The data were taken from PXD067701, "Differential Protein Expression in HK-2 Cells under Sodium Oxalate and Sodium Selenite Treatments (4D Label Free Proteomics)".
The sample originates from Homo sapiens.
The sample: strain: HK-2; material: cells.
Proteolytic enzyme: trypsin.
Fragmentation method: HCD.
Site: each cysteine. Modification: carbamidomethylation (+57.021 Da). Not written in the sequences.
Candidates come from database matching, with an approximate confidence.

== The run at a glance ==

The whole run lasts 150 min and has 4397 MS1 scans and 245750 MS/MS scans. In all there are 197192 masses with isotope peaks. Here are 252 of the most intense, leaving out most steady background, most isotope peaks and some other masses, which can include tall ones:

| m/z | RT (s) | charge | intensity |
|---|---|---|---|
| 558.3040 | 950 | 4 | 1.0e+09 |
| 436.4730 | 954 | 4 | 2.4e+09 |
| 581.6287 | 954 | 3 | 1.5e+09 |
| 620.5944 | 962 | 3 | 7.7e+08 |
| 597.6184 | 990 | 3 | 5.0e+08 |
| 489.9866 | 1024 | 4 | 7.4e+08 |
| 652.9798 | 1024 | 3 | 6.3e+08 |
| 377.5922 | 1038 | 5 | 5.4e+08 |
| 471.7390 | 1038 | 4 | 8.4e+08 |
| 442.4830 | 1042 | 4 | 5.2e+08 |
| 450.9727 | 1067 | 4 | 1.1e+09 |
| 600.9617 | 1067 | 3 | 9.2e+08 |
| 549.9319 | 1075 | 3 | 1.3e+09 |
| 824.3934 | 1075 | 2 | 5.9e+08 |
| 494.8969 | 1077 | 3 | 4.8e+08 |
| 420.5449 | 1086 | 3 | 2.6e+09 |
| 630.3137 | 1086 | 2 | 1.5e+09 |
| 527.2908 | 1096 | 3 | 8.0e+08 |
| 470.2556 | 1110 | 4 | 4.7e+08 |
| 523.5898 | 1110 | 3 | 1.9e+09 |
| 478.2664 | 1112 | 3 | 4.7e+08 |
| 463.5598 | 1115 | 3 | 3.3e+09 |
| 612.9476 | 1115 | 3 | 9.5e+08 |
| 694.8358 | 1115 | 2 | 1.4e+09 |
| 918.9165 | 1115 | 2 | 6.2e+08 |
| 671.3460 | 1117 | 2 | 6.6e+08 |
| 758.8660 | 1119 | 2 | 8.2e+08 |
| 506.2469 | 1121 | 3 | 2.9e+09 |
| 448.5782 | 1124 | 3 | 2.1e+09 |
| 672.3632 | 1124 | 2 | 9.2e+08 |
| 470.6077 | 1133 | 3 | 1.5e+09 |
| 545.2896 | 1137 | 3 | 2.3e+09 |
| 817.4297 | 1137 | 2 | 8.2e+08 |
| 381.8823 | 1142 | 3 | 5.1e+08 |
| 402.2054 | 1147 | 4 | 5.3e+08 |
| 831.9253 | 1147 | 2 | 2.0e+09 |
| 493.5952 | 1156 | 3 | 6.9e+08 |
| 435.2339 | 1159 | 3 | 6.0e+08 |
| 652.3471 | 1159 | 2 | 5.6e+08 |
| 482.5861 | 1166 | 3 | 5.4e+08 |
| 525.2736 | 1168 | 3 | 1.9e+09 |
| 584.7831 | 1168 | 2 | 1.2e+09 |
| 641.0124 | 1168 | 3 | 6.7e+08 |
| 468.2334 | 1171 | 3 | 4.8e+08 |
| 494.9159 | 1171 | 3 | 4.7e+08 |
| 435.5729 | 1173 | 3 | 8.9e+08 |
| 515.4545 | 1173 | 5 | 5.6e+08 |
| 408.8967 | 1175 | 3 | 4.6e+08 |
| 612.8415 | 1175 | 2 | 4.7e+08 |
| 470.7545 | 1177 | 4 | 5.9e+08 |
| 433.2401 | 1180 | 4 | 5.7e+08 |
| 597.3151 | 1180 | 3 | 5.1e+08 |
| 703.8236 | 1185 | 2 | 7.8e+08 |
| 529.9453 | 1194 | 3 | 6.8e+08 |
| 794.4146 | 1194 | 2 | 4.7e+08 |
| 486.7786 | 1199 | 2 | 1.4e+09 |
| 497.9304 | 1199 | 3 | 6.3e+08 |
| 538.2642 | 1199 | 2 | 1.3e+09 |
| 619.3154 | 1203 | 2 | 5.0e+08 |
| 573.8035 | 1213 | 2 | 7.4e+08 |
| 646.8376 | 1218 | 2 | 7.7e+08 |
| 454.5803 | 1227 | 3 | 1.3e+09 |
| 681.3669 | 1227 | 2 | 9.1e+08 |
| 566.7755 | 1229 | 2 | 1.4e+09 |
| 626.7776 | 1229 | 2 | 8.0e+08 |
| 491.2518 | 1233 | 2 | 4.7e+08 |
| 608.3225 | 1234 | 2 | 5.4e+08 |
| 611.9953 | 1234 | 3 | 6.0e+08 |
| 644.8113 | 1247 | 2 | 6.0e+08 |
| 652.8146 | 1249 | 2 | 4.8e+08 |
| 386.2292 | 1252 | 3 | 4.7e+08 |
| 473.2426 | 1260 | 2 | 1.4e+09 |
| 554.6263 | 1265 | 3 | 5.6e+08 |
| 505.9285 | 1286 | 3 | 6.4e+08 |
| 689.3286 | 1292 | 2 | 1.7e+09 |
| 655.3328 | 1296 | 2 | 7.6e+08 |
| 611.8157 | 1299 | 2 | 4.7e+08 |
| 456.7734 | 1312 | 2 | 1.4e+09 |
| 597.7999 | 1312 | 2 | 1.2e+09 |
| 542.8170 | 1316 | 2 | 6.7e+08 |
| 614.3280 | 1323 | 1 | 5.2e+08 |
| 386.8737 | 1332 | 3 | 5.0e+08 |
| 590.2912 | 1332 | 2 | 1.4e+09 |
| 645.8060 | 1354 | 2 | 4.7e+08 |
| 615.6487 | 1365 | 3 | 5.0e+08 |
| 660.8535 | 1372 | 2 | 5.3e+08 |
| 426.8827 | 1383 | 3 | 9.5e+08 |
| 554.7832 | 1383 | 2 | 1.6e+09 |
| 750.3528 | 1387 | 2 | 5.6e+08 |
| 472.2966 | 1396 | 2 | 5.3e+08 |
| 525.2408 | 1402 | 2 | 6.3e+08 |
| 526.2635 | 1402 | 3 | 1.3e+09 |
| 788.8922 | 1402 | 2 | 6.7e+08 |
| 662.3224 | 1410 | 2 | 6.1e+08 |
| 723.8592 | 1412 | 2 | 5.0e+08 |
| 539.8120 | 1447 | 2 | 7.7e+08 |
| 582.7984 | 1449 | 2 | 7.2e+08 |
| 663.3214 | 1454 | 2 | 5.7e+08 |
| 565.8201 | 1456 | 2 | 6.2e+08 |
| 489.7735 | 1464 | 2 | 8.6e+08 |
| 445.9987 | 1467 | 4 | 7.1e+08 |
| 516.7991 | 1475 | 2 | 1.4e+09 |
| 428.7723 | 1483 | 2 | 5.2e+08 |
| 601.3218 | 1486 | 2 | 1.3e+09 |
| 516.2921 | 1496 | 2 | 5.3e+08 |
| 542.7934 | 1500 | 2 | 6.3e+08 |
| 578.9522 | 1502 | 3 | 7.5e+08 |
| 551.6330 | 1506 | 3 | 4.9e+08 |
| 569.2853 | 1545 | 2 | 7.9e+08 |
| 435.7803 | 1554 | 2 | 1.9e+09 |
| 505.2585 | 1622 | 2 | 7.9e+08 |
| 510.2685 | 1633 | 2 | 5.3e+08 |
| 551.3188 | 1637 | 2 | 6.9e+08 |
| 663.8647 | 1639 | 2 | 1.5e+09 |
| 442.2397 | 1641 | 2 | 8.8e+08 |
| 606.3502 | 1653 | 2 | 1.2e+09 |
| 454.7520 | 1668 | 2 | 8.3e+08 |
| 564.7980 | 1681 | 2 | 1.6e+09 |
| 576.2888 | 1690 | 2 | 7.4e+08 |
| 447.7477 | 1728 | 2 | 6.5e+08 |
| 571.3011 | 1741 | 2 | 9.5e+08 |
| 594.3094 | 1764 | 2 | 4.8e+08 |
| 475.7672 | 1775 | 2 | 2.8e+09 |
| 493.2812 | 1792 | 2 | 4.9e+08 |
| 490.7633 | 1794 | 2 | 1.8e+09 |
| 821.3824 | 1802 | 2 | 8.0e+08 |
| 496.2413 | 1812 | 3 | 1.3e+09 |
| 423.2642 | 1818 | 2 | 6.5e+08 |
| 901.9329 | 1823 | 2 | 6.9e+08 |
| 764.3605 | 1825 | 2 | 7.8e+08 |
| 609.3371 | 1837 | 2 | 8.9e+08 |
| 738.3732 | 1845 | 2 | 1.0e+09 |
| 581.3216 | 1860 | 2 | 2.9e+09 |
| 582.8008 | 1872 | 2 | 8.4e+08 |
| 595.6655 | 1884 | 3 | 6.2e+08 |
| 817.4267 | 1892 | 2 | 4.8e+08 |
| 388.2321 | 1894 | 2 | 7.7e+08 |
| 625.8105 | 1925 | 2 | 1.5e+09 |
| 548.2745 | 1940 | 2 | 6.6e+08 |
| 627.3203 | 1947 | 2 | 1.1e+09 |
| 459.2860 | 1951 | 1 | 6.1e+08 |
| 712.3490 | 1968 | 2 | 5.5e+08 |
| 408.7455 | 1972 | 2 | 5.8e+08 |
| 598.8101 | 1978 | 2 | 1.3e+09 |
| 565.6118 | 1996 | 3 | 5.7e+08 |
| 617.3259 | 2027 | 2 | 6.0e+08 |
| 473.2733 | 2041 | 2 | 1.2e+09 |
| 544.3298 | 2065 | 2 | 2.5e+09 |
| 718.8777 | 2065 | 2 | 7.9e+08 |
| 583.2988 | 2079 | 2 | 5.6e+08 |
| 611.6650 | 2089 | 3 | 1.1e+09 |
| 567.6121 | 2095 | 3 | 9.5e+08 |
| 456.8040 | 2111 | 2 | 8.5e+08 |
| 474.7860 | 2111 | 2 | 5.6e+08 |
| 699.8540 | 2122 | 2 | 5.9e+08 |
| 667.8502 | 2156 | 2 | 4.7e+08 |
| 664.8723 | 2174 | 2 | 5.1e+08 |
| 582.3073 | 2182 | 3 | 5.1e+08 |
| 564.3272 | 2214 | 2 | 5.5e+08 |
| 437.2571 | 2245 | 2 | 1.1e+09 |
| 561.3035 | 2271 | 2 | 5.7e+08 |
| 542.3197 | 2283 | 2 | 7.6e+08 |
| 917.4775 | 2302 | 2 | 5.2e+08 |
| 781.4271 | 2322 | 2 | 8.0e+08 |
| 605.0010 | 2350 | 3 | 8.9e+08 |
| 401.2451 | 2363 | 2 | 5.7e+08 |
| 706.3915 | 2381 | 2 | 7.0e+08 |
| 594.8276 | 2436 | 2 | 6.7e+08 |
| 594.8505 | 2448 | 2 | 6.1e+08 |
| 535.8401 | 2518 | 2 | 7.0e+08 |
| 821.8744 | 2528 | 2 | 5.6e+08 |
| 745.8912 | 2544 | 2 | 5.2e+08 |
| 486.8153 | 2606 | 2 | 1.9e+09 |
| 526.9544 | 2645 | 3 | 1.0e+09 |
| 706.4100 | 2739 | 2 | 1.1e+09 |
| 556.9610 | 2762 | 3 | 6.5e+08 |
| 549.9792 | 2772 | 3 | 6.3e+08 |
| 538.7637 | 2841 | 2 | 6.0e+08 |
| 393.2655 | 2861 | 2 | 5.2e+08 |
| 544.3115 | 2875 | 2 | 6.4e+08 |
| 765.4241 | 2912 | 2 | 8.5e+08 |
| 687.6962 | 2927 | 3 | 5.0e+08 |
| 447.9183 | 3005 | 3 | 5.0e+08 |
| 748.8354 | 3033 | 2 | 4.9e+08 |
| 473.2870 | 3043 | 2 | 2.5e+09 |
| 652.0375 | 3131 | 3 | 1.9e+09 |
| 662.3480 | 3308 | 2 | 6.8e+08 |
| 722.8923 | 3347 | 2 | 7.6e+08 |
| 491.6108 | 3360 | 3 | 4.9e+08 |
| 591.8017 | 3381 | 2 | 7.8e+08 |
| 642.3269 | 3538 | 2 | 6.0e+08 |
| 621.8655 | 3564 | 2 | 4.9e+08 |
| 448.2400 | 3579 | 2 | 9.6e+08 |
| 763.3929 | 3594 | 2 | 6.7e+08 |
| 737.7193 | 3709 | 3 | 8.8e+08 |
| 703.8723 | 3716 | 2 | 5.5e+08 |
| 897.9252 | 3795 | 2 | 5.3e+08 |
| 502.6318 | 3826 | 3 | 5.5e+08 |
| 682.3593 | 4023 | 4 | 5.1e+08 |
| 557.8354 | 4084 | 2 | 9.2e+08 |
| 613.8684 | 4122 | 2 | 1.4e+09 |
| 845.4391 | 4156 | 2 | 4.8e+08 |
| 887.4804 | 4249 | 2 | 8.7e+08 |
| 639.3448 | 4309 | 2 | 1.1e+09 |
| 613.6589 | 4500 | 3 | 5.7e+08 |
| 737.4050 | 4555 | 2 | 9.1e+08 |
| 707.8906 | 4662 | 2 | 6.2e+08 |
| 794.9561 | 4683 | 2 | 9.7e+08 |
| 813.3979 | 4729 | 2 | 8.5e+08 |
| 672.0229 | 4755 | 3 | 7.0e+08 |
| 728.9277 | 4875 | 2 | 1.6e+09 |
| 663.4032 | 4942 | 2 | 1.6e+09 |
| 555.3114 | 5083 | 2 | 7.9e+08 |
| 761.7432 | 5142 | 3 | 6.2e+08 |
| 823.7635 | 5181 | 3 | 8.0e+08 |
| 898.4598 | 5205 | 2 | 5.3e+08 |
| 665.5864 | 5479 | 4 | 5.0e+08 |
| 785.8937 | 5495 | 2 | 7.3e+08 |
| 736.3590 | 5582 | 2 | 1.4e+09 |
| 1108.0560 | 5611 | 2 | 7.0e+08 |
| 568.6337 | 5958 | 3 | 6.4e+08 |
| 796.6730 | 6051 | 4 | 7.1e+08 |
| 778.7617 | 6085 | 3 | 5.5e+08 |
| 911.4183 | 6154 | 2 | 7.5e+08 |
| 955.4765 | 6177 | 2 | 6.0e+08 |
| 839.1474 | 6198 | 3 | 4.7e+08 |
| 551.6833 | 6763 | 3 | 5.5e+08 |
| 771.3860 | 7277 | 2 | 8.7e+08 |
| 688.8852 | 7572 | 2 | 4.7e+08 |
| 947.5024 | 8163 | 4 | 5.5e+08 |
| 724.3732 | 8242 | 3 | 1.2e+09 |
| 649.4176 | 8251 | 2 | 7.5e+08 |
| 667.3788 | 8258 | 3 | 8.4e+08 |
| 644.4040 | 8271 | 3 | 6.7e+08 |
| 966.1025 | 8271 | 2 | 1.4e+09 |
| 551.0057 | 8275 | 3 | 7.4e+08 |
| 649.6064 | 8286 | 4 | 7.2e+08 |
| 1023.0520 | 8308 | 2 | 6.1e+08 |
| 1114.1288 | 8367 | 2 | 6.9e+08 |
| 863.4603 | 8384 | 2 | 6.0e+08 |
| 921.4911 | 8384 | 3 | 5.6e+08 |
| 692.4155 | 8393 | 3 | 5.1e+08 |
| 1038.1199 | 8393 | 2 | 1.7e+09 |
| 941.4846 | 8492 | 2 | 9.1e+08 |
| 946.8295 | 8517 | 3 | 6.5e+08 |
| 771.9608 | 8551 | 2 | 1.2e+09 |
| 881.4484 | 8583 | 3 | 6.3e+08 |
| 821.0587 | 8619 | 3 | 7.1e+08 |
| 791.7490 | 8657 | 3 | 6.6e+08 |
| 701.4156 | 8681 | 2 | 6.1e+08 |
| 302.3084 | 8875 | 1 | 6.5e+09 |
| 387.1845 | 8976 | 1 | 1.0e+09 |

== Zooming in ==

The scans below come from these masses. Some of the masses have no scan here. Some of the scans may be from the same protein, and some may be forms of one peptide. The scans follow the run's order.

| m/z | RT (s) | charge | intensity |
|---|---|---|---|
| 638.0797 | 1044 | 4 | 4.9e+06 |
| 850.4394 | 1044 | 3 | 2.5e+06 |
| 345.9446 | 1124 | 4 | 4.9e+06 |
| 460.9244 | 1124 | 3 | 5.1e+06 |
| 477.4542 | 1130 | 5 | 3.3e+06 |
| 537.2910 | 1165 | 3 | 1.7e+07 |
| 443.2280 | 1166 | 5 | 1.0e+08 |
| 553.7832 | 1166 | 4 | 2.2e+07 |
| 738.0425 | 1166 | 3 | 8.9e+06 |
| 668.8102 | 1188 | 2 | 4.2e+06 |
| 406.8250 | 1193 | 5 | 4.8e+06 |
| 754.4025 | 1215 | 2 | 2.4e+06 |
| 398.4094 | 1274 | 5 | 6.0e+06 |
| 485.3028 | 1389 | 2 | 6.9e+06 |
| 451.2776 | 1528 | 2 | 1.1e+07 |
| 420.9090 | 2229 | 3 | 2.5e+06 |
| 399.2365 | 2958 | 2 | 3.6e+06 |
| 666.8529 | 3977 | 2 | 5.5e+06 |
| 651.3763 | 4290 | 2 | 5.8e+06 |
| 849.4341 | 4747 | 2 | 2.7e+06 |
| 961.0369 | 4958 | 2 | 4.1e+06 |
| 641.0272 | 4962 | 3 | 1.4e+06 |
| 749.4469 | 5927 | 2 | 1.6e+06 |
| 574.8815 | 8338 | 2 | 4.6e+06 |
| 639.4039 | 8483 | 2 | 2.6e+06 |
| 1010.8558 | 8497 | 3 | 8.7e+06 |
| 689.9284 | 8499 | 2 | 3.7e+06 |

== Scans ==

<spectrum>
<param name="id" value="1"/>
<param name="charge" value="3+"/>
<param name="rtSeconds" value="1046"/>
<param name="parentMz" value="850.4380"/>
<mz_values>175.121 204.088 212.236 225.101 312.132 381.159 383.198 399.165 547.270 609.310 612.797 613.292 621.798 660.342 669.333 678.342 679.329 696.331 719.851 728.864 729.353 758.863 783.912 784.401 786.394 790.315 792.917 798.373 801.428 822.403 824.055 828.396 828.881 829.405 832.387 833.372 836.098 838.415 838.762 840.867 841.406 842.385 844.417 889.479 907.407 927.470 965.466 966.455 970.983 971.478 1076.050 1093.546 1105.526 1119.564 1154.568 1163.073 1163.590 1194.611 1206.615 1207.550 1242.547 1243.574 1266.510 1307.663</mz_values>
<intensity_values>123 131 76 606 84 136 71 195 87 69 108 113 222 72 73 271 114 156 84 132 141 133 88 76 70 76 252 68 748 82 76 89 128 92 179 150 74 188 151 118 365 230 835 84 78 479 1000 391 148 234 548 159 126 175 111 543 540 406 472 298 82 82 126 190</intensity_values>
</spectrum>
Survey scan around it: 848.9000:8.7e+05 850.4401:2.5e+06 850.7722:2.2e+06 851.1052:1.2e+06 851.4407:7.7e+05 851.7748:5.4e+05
Putative peptide: HSSSPLSPGGPTHLTKPTTTSSSER [secure]
From: Nuclear receptor corepressor 2 (NCOR2, Q9Y618)
Matched peaks: 175.121 (y1+); 225.101 (b2+); 312.132 (b3+); 381.159 (b4-H2O+); 399.165 (b4+); 547.270 (y10++); 609.310 (b6+); 612.797 (b13-H2O++); 621.798 (b13++); 669.333 (b14-H2O++); 678.342 (b14++); 696.331 (b7+); 719.851 (b15-H2O++); 728.864 (b15++); 783.912 (b16-H2O++); 784.401 (b16-NH3++); 792.917 (b16++); 832.387 (b9-H2O+); 844.417 (p-H2O+++); 927.470 (y18++); 965.466 (y9+); 970.983 (y19++); 971.478 (y19++ isotope); 1076.050 (y21++); 1093.546 (y10+); 1105.526 (b12+); 1119.564 (y22++); 1154.568 (y23-NH3++); 1163.073 (y23++); 1194.611 (y11+); 1206.615 (y24++); 1307.663 (y12+)

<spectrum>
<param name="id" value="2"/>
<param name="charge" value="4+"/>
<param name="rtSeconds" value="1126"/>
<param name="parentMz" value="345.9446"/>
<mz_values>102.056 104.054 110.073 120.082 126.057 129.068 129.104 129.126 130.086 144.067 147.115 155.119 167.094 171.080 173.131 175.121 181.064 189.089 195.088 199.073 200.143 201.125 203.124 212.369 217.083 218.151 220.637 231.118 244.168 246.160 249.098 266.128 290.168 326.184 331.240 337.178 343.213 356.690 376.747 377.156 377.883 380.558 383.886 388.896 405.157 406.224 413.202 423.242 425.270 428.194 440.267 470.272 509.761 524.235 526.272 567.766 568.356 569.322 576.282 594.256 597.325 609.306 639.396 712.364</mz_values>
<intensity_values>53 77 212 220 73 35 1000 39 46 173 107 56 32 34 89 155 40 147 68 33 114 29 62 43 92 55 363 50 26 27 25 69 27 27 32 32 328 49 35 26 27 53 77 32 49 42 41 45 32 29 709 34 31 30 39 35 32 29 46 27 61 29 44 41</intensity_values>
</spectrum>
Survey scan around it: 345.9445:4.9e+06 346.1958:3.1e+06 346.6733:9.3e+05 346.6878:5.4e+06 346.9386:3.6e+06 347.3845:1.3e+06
Putative peptide: DTGHAFLAKPPAR [secure]
From: Nuclear receptor corepressor 2 (NCOR2, Q9Y618)
Matched peaks: 110.073 (Imm-H); 120.082 (Imm-F); 167.094 (int(GH-CO)); 175.121 (y1+); 189.089 (a2+); 195.088 (int(GH)); 199.073 (b2-H2O+); 200.143 (int(AK)); 217.083 (b2+); 220.637 (y4++); 246.160 (y2+); 266.128 (int(GHA)); 326.184 (y3-NH3+); 343.213 (y3+); 376.747 (y7++); 388.896 (y11+++); 423.242 (y4-NH3+); 440.267 (y4+); 568.356 (y5+); 639.396 (y6+)

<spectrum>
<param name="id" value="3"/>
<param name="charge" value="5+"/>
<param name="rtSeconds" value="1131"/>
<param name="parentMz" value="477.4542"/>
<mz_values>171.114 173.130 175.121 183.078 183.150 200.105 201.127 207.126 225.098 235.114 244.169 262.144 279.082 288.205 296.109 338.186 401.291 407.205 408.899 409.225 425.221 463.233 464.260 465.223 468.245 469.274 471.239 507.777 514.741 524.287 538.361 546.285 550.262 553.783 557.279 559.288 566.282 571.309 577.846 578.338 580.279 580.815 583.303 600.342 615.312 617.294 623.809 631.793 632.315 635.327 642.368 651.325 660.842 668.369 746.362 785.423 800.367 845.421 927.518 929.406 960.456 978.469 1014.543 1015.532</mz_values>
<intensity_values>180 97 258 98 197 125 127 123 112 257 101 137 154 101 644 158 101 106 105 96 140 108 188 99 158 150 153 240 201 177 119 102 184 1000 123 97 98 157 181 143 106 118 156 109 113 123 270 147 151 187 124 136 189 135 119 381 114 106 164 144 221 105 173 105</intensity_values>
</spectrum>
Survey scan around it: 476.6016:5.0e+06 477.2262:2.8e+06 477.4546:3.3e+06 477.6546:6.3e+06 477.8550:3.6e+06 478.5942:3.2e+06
Putative peptide: HSTVPEHHPHPISPYEHLLR [probable]
From: Nuclear receptor corepressor 2 (NCOR2, Q9Y618)
Matched peaks: 175.121 (y1+); 225.098 (b2+); 288.205 (y2+); 401.291 (y3+); 407.205 (b4-H2O+); 408.899 (y10+++); 425.221 (b4+); 464.260 (y7++); 507.777 (y8++); 580.279 (b10++); 927.518 (y7+); 1014.543 (y8+)

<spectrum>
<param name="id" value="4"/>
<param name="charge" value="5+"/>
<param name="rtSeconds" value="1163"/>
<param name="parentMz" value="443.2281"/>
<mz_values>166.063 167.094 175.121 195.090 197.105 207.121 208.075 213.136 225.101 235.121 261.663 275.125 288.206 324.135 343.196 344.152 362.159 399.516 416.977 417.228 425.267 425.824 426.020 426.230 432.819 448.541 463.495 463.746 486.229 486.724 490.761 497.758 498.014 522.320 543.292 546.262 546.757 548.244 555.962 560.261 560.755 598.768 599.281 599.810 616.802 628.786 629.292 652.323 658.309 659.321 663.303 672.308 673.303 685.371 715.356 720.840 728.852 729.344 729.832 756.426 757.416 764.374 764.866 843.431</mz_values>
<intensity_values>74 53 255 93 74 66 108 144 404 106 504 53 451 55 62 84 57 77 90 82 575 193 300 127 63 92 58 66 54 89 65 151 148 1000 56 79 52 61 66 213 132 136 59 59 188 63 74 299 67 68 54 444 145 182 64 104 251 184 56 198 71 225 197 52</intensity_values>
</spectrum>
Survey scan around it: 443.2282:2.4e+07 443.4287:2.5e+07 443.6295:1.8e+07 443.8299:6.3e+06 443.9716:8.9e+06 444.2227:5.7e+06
Putative peptide: SHHGEHERPEFIAYPHLR [secure]
From: Cytochrome c oxidase subunit 6A1, mitochondrial (COX6A1, P12074)
Matched peaks: 167.094 (int(HG-CO)); 175.121 (y1+); 195.090 (int(HG)); 197.105 (a2+); 213.136 (y3++); 225.101 (b2+); 235.121 (int(PH)); 261.663 (y4++); 275.125 (int(HH)); 288.206 (y2+); 324.135 (int(HGE)); 343.196 (y5++); 344.152 (b3-H2O+); 362.159 (b3+); 399.516 (b10+++); 425.267 (y3+); 448.541 (b11+++); 486.229 (b12+++); 522.320 (y4+); 598.768 (b10++); 663.303 (b11-H2O++); 672.308 (b11++); 685.371 (y5+); 728.852 (b12++); 756.426 (y6+); 764.374 (b13++)

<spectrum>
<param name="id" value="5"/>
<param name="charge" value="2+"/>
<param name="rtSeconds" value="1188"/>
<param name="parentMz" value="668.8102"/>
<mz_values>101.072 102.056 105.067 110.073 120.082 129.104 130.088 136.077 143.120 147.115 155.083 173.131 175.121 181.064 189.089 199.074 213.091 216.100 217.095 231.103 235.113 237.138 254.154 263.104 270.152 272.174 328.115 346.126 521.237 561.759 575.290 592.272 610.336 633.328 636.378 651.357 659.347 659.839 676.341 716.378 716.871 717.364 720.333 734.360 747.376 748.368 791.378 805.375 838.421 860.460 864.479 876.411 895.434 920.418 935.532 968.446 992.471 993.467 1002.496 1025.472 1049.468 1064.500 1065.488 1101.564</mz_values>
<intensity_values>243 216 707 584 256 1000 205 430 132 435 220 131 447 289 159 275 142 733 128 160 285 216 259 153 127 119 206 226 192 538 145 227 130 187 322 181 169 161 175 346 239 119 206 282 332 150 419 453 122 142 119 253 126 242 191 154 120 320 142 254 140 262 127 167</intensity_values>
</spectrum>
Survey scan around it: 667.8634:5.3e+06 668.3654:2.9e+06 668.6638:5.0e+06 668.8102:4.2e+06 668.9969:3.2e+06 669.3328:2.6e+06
Putative peptide: VSTEEAQAWCR [probable]
From: Ras-related protein Rab-9A (RAB9A, P51151)
Matched peaks: 101.072 (Imm-Q); 102.056 (Imm-E); 175.121 (y1+); 270.152 (b3-H2O+); 521.237 (y3+); 592.272 (y4+); 720.333 (y5+); 791.378 (y6+); 920.418 (y7+); 1049.468 (y8+)

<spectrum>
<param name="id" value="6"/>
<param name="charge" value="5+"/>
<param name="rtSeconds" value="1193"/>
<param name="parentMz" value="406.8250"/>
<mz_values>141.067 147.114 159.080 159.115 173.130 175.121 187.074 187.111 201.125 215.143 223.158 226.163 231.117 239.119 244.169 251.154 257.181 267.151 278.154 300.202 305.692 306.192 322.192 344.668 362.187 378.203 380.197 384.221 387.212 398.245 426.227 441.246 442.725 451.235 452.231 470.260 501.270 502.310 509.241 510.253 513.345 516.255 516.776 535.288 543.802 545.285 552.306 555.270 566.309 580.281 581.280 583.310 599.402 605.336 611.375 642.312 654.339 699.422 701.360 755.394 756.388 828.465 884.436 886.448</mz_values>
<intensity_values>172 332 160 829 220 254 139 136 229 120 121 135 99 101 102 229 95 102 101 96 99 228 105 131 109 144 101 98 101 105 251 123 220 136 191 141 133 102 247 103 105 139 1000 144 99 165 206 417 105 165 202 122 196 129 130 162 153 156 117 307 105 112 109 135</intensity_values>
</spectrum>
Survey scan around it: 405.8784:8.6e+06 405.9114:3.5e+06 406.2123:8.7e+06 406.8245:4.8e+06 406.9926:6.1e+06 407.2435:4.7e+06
Putative peptide: HLEELDKSHLEGELRPK [secure]
From: Nuclear receptor corepressor 2 (NCOR2, Q9Y618)
Matched peaks: 147.114 (y1+); 223.158 (a2+); 244.169 (y2+); 251.154 (b2+); 257.181 (y4++); 362.187 (b3-H2O+); 380.197 (b3+); 470.260 (y12+++); 509.241 (b4+); 699.422 (y6+); 828.465 (y7+)

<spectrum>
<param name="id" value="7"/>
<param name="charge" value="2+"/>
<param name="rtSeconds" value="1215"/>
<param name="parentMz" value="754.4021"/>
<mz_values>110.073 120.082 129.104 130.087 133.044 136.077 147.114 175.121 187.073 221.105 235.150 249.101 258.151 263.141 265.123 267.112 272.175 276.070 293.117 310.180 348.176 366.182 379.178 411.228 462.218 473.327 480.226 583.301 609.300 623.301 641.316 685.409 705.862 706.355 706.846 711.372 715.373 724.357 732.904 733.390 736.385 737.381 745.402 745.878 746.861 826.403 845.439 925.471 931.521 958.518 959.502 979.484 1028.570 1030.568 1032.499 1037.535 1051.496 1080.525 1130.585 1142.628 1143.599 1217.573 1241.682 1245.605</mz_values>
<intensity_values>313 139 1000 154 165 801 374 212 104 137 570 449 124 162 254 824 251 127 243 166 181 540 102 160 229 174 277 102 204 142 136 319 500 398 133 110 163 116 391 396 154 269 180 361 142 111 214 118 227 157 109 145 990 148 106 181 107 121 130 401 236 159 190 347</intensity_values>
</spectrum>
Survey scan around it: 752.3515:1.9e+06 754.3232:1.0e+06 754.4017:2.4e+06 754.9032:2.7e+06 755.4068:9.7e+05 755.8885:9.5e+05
Putative peptide: EHVNPPAEVSTSLK [probable]
From: Alpha-1,3-mannosyl-glycoprotein 4-beta-N-acetylglucosaminyltransferase B (MGAT4B, Q9UQ53)
Matched peaks: 110.073 (Imm-H); 129.104 (y1-H2O+); 130.087 (y1-NH3+); 147.114 (y1+); 249.101 (b2-H2O+); 267.112 (b2+); 366.182 (b3+); 462.218 (b4-H2O+); 480.226 (b4+); 931.521 (y9+); 1028.570 (y10+); 1142.628 (y11+); 1241.682 (y12+)

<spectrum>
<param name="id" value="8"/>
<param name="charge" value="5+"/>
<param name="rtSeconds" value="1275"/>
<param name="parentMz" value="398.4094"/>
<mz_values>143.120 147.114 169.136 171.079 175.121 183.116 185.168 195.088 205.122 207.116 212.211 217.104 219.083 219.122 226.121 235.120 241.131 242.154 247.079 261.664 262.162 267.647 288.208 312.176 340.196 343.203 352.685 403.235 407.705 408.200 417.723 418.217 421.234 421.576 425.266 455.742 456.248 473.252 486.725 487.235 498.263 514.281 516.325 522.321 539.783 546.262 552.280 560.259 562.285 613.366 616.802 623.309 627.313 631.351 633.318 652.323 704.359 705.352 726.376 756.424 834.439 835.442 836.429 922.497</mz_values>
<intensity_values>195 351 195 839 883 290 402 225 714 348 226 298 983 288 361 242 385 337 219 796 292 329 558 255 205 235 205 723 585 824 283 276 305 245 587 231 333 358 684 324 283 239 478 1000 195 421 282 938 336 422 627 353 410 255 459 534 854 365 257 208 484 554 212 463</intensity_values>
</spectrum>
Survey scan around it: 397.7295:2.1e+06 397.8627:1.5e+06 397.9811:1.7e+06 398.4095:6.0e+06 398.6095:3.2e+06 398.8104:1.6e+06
Relative to scan 4, the neutral mass is about 224.09 Da lighter. The peaks in common include scan 4's y1+, y2+, y3+, y4+, y4++ and y6+. Moved by the same mass, divided by the ion's charge: scan 4's b10++ to 486.725 (b8++ here), b11++ to 560.259 (b9++ here), b12++ to 616.802 (b10++ here), b13++ to 652.323 (b11++ here).
Putative peptide: HGEHERPEFIAYPHLR [secure]
From: Cytochrome c oxidase subunit 6A1, mitochondrial (COX6A1, P12074)
Matched peaks: 175.121 (y1+); 195.088 (b2+); 261.664 (y4++); 288.208 (y2+); 425.266 (y3+); 486.725 (b8++); 522.321 (y4+); 560.259 (b9++); 616.802 (b10++); 652.323 (b11++); 756.424 (y6+)

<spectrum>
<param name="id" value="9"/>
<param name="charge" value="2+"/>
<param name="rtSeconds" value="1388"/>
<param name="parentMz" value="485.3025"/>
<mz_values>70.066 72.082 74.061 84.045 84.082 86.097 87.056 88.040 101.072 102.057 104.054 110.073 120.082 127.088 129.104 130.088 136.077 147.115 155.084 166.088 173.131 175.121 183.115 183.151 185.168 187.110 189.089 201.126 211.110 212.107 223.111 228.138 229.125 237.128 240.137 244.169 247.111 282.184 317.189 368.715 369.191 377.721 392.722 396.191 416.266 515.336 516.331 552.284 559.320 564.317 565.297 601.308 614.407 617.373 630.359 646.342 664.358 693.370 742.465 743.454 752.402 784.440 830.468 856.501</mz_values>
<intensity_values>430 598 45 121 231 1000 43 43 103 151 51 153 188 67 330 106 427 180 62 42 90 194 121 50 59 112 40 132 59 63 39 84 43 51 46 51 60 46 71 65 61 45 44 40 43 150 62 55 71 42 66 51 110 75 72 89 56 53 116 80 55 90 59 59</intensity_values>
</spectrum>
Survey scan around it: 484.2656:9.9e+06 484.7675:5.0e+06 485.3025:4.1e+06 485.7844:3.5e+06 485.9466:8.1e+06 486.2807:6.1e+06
Putative peptide: INQVVQLR [probable]
From: DNA-directed RNA polymerase II subunit RPB1 (POLR2A, P24928)
Matched peaks: 72.082 (Imm-V); 84.045 (Imm-Q-NH3); 86.097 (Imm-L/I); 87.056 (Imm-N); 101.072 (Imm-Q); 175.121 (y1+); 211.110 (b2-NH3+); 228.138 (b2+); 416.266 (y3+); 515.336 (y4+); 614.407 (y5+); 742.465 (y6+); 856.501 (y7+)

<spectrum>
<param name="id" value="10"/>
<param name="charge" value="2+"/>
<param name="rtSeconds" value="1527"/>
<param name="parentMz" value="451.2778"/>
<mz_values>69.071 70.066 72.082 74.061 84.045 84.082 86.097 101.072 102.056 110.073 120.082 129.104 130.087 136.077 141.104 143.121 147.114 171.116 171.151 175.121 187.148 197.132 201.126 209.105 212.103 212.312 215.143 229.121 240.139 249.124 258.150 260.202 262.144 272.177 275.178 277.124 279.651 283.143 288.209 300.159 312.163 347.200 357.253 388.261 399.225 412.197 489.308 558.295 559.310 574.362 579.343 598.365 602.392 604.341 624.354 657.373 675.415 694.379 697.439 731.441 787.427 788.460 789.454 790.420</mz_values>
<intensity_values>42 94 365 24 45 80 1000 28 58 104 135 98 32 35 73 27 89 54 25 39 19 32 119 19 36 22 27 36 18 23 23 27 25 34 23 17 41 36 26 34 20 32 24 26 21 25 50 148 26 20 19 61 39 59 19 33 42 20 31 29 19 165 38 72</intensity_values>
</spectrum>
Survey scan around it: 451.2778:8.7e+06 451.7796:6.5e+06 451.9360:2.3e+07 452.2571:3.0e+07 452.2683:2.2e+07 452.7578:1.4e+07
Putative peptide: IGELTQLK [secure]
From: Ras suppressor protein 1 (RSU1, Q15404)
Matched peaks: 74.061 (Imm-T); 84.045 (Imm-E-H2O); 84.082 (Imm-K-NH3); 86.097 (Imm-L/I); 101.072 (Imm-Q); 102.056 (Imm-E); 129.104 (y1-H2O+); 130.087 (y1-NH3+); 143.121 (a2+); 147.114 (y1+); 171.116 (b2+); 260.202 (y2+); 300.159 (b3+); 388.261 (y3+); 489.308 (y4+); 602.392 (y5+); 624.354 (b6-H2O+); 731.441 (y6+); 788.460 (y7+)

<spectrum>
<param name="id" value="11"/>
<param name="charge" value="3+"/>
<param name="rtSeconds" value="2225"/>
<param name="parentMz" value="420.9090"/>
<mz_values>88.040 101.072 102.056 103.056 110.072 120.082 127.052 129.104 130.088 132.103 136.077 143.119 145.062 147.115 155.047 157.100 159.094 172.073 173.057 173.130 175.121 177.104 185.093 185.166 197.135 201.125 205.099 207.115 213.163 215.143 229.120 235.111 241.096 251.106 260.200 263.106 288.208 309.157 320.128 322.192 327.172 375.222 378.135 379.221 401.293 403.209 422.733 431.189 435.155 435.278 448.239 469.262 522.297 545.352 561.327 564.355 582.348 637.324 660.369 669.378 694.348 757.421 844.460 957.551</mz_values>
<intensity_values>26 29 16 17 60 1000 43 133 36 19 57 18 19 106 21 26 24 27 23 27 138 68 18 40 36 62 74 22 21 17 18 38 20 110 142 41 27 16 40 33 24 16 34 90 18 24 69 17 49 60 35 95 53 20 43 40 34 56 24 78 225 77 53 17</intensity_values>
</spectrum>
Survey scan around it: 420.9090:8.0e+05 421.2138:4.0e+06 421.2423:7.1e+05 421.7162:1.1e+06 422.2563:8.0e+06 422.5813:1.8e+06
Putative peptide: FGVLSPDELKR [secure]
From: DNA-directed RNA polymerase II subunit RPB1 (POLR2A, P24928)
Matched peaks: 88.040 (Imm-D); 102.056 (Imm-E); 120.082 (Imm-F); 129.104 (int(GV-CO)); 157.100 (int(GV)); 173.130 (int(LS-CO)); 175.121 (y1+); 177.104 (a2+); 185.093 (int(SP)); 185.166 (int(VL-CO)); 201.125 (int(LS)); 205.099 (b2+); 213.163 (int(VL)); 379.221 (y6++); 422.733 (y7++); 545.352 (y4+); 660.369 (y5+); 757.421 (y6+); 844.460 (y7+); 957.551 (y8+)

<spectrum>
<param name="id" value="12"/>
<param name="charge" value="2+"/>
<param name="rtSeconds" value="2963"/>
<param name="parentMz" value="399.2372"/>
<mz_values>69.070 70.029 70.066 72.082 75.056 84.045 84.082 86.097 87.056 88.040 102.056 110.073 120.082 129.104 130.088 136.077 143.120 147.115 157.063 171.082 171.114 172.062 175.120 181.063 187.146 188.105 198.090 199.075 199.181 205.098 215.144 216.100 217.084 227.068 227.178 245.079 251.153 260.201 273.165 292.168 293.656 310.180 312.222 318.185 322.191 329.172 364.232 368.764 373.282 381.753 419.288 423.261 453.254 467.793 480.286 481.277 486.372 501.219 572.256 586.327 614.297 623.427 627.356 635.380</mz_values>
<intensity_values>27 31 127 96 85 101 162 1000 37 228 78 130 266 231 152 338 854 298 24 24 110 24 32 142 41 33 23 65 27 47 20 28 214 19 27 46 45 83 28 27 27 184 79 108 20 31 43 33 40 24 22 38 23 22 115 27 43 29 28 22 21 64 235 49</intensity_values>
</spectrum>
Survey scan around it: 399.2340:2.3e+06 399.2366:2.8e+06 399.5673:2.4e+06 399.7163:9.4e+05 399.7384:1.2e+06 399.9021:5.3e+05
Putative peptide: GIFGLYK [probable]
From: Electrogenic aspartate/glutamate antiporter SLC25A12, mitochondrial (SLC25A12, O75746) (or a close relative)
Matched peaks: 84.082 (Imm-K-NH3); 86.097 (Imm-L/I); 120.082 (Imm-F); 129.104 (y1-H2O+); 130.088 (y1-NH3+); 136.077 (Imm-Y); 143.120 (a2+); 147.115 (y1+); 171.114 (b2+); 205.098 (int(FG)); 292.168 (y2-H2O+); 310.180 (y2+); 318.185 (b3+); 423.261 (y3+); 480.286 (y4+); 627.356 (y5+)

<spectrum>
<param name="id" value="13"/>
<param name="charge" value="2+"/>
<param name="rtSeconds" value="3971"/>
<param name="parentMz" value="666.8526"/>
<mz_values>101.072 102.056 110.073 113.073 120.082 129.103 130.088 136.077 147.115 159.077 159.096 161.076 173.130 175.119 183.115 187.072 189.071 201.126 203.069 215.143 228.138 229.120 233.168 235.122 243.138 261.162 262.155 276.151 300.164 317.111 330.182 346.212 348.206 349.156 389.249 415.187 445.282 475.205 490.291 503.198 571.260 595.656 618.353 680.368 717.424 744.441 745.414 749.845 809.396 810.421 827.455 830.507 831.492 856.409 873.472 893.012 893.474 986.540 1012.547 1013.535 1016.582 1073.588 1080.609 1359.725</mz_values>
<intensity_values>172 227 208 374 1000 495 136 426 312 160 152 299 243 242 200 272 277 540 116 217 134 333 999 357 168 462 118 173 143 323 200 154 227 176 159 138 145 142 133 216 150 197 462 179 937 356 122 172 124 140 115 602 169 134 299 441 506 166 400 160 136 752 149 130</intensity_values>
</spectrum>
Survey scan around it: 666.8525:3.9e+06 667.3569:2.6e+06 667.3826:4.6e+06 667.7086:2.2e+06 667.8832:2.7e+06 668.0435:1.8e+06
Putative peptide: DSNWIVGATLEK [secure]
From: Mitochondrial import receptor subunit TOM40 homolog (TOMM40, O96008)
Matched peaks: 102.056 (Imm-E); 129.103 (y1-H2O+); 130.088 (y1-NH3+); 147.115 (y1+); 159.096 (Imm-W); 203.069 (b2+); 317.111 (b3+); 389.249 (y3+); 490.291 (y4+); 503.198 (b4+); 618.353 (y6+); 717.424 (y7+); 830.507 (y8+); 1016.582 (y9+)

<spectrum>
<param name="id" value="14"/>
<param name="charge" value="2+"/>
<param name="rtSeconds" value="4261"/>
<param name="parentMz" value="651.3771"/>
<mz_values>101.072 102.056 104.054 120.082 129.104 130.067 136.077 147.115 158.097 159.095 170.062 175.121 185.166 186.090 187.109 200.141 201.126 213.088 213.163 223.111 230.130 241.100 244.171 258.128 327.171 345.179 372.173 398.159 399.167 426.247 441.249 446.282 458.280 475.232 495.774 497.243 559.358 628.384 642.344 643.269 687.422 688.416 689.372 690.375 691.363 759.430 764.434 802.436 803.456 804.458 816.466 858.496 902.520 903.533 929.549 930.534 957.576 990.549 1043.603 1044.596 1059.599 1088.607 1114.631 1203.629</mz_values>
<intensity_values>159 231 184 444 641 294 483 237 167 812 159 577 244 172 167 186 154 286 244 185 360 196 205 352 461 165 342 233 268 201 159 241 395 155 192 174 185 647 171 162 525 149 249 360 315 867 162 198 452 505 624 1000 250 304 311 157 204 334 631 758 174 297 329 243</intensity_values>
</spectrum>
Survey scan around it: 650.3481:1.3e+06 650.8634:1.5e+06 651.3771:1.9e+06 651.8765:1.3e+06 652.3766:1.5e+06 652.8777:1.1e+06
Putative peptide: TGVSVVMGIPSVR [secure]
From: Alpha-1,3-mannosyl-glycoprotein 4-beta-N-acetylglucosaminyltransferase B (MGAT4B, Q9UQ53)
Matched peaks: 104.054 (Imm-M); 158.097 (y1-NH3+); 175.121 (y1+); 327.171 (b4-H2O+); 345.179 (b4+); 426.247 (b5-H2O+); 441.249 (y4-NH3+); 458.280 (y4+); 628.384 (y6+); 759.430 (y7+); 858.496 (y8+); 957.576 (y9+); 1044.596 (y10+)

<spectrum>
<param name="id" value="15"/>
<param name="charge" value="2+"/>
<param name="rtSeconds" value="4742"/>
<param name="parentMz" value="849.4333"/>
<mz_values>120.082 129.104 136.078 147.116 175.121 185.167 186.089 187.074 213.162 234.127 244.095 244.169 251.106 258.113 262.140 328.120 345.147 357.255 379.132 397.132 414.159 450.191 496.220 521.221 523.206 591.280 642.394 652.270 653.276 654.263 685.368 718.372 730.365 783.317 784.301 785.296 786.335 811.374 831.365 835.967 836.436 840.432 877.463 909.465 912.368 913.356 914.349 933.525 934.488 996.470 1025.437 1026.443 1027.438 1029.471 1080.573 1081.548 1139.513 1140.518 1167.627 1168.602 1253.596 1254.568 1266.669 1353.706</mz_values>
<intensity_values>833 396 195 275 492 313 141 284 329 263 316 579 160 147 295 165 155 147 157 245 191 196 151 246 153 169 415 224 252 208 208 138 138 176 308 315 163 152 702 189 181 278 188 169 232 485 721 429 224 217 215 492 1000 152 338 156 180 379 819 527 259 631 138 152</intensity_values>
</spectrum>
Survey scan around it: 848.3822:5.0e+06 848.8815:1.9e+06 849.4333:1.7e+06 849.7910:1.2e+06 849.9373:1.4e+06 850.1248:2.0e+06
Putative peptide: QDTSVSFGYQLDLPK [secure]
From: Mitochondrial import receptor subunit TOM40 homolog (TOMM40, O96008)
Matched peaks: 120.082 (Imm-F); 129.104 (y1-H2O+); 136.078 (Imm-Y); 147.116 (y1+); 244.095 (b2+); 244.169 (y2+); 328.120 (b3-NH3+); 345.147 (b3+); 357.255 (y3+); 414.159 (b4-H2O+); 840.432 (p-H2O++); 933.525 (y8+); 1080.573 (y9+); 1167.627 (y10+); 1266.669 (y11+); 1353.706 (y12+)

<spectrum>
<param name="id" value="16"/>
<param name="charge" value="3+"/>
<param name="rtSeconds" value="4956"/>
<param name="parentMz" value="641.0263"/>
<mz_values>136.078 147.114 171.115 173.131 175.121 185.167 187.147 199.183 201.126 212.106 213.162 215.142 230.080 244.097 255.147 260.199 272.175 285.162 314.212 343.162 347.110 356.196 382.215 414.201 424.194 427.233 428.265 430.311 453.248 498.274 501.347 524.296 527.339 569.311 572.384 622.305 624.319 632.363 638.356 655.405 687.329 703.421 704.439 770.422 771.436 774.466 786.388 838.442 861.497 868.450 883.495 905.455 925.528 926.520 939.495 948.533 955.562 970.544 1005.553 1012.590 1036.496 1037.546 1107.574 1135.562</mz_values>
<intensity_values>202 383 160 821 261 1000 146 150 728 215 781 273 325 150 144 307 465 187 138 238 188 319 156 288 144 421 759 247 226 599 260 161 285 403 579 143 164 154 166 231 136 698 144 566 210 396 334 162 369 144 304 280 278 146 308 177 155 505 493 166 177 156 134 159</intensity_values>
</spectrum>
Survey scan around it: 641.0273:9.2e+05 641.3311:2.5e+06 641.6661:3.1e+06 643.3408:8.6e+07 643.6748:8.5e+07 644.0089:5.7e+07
Putative peptide: TVITPDPNLSIDQVGVPR [secure]
From: DNA-directed RNA polymerase II subunit RPB1 (POLR2A, P24928)
Matched peaks: 173.131 (a2+); 175.121 (y1+); 201.126 (b2+); 255.147 (y2-NH3+); 272.175 (y2+); 314.212 (b3+); 428.265 (y4+); 527.339 (y5+); 638.356 (y6-NH3+); 655.405 (y6+); 770.422 (y7+); 838.442 (b8+); 883.495 (y8+); 970.544 (y9+)

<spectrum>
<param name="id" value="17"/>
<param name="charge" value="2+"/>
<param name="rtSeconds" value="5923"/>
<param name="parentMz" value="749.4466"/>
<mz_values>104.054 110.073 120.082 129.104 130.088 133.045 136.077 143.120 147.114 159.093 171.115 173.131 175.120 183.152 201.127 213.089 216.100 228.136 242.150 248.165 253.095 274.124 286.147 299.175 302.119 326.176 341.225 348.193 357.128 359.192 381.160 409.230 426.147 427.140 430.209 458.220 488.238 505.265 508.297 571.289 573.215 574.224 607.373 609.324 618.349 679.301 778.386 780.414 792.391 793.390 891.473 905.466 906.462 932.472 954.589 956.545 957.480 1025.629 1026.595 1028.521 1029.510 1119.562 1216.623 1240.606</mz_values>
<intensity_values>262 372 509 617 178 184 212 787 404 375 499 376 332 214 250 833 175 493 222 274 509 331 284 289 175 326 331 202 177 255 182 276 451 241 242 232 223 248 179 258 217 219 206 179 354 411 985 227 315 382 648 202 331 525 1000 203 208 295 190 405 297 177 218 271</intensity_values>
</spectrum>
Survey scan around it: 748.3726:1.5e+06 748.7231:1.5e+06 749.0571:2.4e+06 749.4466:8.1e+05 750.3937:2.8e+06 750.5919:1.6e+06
Putative peptide: no peptide assigned

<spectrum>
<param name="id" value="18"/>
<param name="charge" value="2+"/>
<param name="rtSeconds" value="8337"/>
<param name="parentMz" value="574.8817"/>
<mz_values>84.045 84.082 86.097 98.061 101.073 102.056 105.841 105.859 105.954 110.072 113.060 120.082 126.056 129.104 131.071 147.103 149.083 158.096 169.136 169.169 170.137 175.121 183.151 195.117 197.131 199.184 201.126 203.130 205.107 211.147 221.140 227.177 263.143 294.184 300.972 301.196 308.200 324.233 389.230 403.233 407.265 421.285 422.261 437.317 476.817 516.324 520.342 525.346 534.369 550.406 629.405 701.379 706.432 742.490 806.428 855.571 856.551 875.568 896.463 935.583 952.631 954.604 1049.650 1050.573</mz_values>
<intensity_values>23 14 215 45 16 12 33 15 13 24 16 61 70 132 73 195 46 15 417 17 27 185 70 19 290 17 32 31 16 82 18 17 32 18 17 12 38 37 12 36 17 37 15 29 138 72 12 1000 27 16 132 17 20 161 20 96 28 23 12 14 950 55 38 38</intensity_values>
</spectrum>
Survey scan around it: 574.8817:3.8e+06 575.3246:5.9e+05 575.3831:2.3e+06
Putative peptide: VPPLLLILDR [secure]
From: Vacuolar protein sorting-associated protein 45 (VPS45, Q9NRW7)
Matched peaks: 86.097 (Imm-L/I); 158.096 (y1-NH3+); 169.136 (a2+); 170.137 (a2+ isotope); 175.121 (y1+); 183.151 (int(PL-CO)); 195.117 (int(PP)); 197.131 (b2+); 199.184 (int(LL-CO)); 211.147 (int(PL)); 227.177 (int(LL)); 294.184 (b3+); 308.200 (int(PPL)); 324.233 (int(PLL)); 403.233 (y3+); 407.265 (b4+); 421.285 (int(PPLL)); 437.317 (int(PLLL)); 476.817 (y8++); 516.324 (y4+); 525.346 (y9++); 534.369 (int(PPLLL)); 550.406 (int(PLLLI)); 629.405 (y5+); 742.490 (y6+); 855.571 (y7+); 952.631 (y8+)

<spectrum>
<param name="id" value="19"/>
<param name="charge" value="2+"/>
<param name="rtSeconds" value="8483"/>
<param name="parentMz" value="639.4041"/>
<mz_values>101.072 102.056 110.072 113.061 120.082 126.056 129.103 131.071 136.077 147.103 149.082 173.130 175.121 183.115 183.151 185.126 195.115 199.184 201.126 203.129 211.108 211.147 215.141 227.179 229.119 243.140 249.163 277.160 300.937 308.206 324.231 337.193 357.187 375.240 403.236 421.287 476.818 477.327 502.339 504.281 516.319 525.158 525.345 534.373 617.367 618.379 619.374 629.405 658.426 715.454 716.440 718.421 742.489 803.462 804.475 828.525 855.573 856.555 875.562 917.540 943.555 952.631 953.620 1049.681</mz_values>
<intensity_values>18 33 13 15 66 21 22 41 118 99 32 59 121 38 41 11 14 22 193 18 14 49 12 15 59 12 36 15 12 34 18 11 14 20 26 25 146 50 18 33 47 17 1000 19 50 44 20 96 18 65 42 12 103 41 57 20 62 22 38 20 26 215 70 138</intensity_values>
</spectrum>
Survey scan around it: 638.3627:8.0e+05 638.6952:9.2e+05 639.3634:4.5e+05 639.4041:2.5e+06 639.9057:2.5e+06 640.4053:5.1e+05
Against scan 18, the neutral mass is about 129.04 Da heavier. The peaks in common include scan 18's y3+, y4+, y5+, y6+, y7+, y8+, y8++ and y9++.
Putative peptide: EVPPLLLILDR [secure]
From: Vacuolar protein sorting-associated protein 45 (VPS45, Q9NRW7)
Matched peaks: 102.056 (a1+); 175.121 (y1+); 183.151 (int(PL-CO)); 195.115 (int(PP)); 199.184 (int(LL-CO)); 201.126 (a2+); 211.108 (b2-H2O+); 211.147 (int(PL)); 227.179 (int(LL)); 229.119 (b2+); 324.231 (int(PLL)); 403.236 (y3+); 421.287 (int(PPLL)); 476.818 (y8++); 516.319 (y4+); 525.345 (y9++); 534.373 (int(PPLLL)); 629.405 (y5+); 742.489 (y6+); 855.573 (y7+); 875.562 (b8+); 952.631 (y8+); 1049.681 (y9+)

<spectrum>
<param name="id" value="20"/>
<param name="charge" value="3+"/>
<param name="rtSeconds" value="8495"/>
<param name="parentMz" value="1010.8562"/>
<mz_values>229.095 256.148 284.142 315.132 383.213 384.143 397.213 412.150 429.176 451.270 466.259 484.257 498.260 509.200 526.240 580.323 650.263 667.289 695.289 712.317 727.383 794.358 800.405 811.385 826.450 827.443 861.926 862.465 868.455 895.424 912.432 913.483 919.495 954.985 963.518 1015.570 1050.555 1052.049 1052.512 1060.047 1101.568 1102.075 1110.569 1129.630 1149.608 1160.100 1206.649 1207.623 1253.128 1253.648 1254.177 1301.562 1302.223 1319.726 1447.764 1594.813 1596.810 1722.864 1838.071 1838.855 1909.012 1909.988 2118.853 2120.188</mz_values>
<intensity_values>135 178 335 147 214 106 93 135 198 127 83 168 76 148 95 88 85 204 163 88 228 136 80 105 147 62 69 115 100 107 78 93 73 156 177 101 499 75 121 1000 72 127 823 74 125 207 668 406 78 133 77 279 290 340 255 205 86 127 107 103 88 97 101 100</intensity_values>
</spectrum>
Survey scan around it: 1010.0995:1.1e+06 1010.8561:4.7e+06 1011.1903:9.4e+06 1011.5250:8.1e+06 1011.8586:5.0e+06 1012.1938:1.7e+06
Putative peptide: AENNPWVTPIADQFQLGVSHVFEYIR [secure]
From: Ras suppressor protein 1 (RSU1, Q15404)
Matched peaks: 229.095 (int(NN)); 256.148 (int(PW-CO)); 284.142 (int(PW)); 315.132 (b3+); 383.213 (int(PWV)); 397.213 (int(PIAD)); 412.150 (b4-NH3+); 429.176 (b4+); 451.270 (y3+); 484.257 (int(PWVT)); 509.200 (b5-NH3+); 580.323 (y4+); 695.289 (b6-NH3+); 712.317 (b6+); 727.383 (y5+); 794.358 (b7-NH3+); 811.385 (b7+); 826.450 (y6+); 912.432 (b8+); 954.985 (y16++); 963.518 (y7+); 1050.555 (y8+); 1060.047 (y18++); 1101.568 (y19-H2O++); 1102.075 (y19-NH3++); 1110.569 (y19++); 1149.608 (y9+); 1160.100 (y20++); 1206.649 (y10+); 1253.128 (y21++); 1319.726 (y11+); 1447.764 (y12+); 1594.813 (y13+); 1722.864 (y14+)

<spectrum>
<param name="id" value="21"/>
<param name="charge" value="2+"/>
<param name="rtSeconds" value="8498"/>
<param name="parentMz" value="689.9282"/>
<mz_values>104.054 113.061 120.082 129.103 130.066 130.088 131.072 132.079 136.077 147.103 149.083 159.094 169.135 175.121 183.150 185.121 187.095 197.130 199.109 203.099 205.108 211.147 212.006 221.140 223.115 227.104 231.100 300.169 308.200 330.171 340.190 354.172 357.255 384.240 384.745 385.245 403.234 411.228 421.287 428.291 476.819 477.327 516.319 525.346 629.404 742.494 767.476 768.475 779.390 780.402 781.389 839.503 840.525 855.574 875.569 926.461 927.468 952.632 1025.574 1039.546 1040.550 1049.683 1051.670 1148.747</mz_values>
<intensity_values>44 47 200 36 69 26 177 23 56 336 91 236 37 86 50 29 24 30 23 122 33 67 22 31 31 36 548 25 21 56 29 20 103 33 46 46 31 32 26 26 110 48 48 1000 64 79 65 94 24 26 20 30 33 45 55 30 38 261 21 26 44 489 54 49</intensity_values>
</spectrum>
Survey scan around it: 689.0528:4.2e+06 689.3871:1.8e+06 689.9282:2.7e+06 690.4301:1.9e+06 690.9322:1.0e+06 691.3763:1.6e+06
Compared with scan 19, the neutral mass is about 101.05 Da heavier. Shared peaks include that scan's y4+, y5+, y6+, y7+, y8+, y8++, y9+ and y9++. Moved by the same mass: that scan's b2+ to 330.171 (b3+ here).
Putative peptide: TEVPPLLLILDR [secure]
From: Vacuolar protein sorting-associated protein 45 (VPS45, Q9NRW7)
Matched peaks: 169.135 (int(VP-CO)); 175.121 (y1+); 183.150 (int(PL-CO)); 197.130 (int(VP)); 211.147 (int(PL)); 231.100 (b2+); 308.200 (int(PPL)); 330.171 (b3+); 403.234 (y3+); 421.287 (int(PPLL)); 428.291 (y7++); 476.819 (y8++); 516.319 (y4+); 525.346 (y9++); 629.404 (y5+); 742.494 (y6+); 855.574 (y7+); 952.632 (y8+); 1049.683 (y9+); 1148.747 (y10+)

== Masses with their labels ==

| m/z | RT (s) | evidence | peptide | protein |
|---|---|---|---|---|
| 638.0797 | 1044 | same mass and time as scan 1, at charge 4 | HSSSPLSPGGPTHLTKPTTTSSSER | NCOR2 |
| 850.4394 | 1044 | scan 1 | HSSSPLSPGGPTHLTKPTTTSSSER | NCOR2 |
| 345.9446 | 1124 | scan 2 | DTGHAFLAKPPAR | NCOR2 |
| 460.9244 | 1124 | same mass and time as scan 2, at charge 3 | DTGHAFLAKPPAR | NCOR2 |
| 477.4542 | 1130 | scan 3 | HSTVPEHHPHPISPYEHLLR | NCOR2 |
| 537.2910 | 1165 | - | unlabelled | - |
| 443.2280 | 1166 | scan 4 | SHHGEHERPEFIAYPHLR | COX6A1 |
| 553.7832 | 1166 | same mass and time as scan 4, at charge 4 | SHHGEHERPEFIAYPHLR | COX6A1 |
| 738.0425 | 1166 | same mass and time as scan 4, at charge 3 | SHHGEHERPEFIAYPHLR | COX6A1 |
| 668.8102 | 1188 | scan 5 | VSTEEAQAWCR | RAB9A |
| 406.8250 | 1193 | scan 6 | HLEELDKSHLEGELRPK | NCOR2 |
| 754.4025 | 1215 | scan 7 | EHVNPPAEVSTSLK | MGAT4B |
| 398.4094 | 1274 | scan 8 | HGEHERPEFIAYPHLR | COX6A1 |
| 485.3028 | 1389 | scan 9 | INQVVQLR | POLR2A |
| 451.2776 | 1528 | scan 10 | IGELTQLK | RSU1 |
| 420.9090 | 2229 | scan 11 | FGVLSPDELKR | POLR2A |
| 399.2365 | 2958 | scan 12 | GIFGLYK | SLC25A12 (or a close relative) |
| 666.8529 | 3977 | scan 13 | DSNWIVGATLEK | TOMM40 |
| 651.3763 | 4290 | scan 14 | TGVSVVMGIPSVR | MGAT4B |
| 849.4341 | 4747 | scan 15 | QDTSVSFGYQLDLPK | TOMM40 |
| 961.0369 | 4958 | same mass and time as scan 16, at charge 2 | TVITPDPNLSIDQVGVPR | POLR2A |
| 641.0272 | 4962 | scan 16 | TVITPDPNLSIDQVGVPR | POLR2A |
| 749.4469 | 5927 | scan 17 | unlabelled | - |
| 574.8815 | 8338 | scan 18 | VPPLLLILDR | VPS45 |
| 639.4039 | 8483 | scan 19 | EVPPLLLILDR | VPS45 |
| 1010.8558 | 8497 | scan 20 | AENNPWVTPIADQFQLGVSHVFEYIR | RSU1 |
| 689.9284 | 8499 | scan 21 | TEVPPLLLILDR | VPS45 |

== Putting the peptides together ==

- Scans 1, 2, 3 and 6: 4 peptides of Nuclear receptor corepressor 2 (NCOR2, Q9Y618). These scans cover residues 1597-1616, 1772-1796, 1951-1963 and 2070-2086 of its 2514 residues.
- Scans 4 and 8: 2 peptides of Cytochrome c oxidase subunit 6A1, mitochondrial (COX6A1, P12074). These scans cover residues 61-78 of its 109 residues.
- Scans 7 and 14: 2 peptides of Alpha-1,3-mannosyl-glycoprotein 4-beta-N-acetylglucosaminyltransferase B (MGAT4B, Q9UQ53). These scans cover residues 140-152 and 395-408 of its 548 residues.
- Scans 9, 11 and 16: 3 peptides of DNA-directed RNA polymerase II subunit RPB1 (POLR2A, P24928). These scans cover residues 23-33, 365-382 and 883-890 of its 1970 residues.
- Scans 10 and 20: 2 peptides of Ras suppressor protein 1 (RSU1, Q15404). These scans cover residues 176-183 and 213-238 of its 277 residues.
- Scans 13 and 15: 2 peptides of Mitochondrial import receptor subunit TOM40 homolog (TOMM40, O96008). These scans cover residues 295-309 and 319-330 of its 361 residues.
- Scans 18, 19 and 21: 3 peptides of Vacuolar protein sorting-associated protein 45 (VPS45, Q9NRW7). These scans cover residues 207-218 of its 570 residues.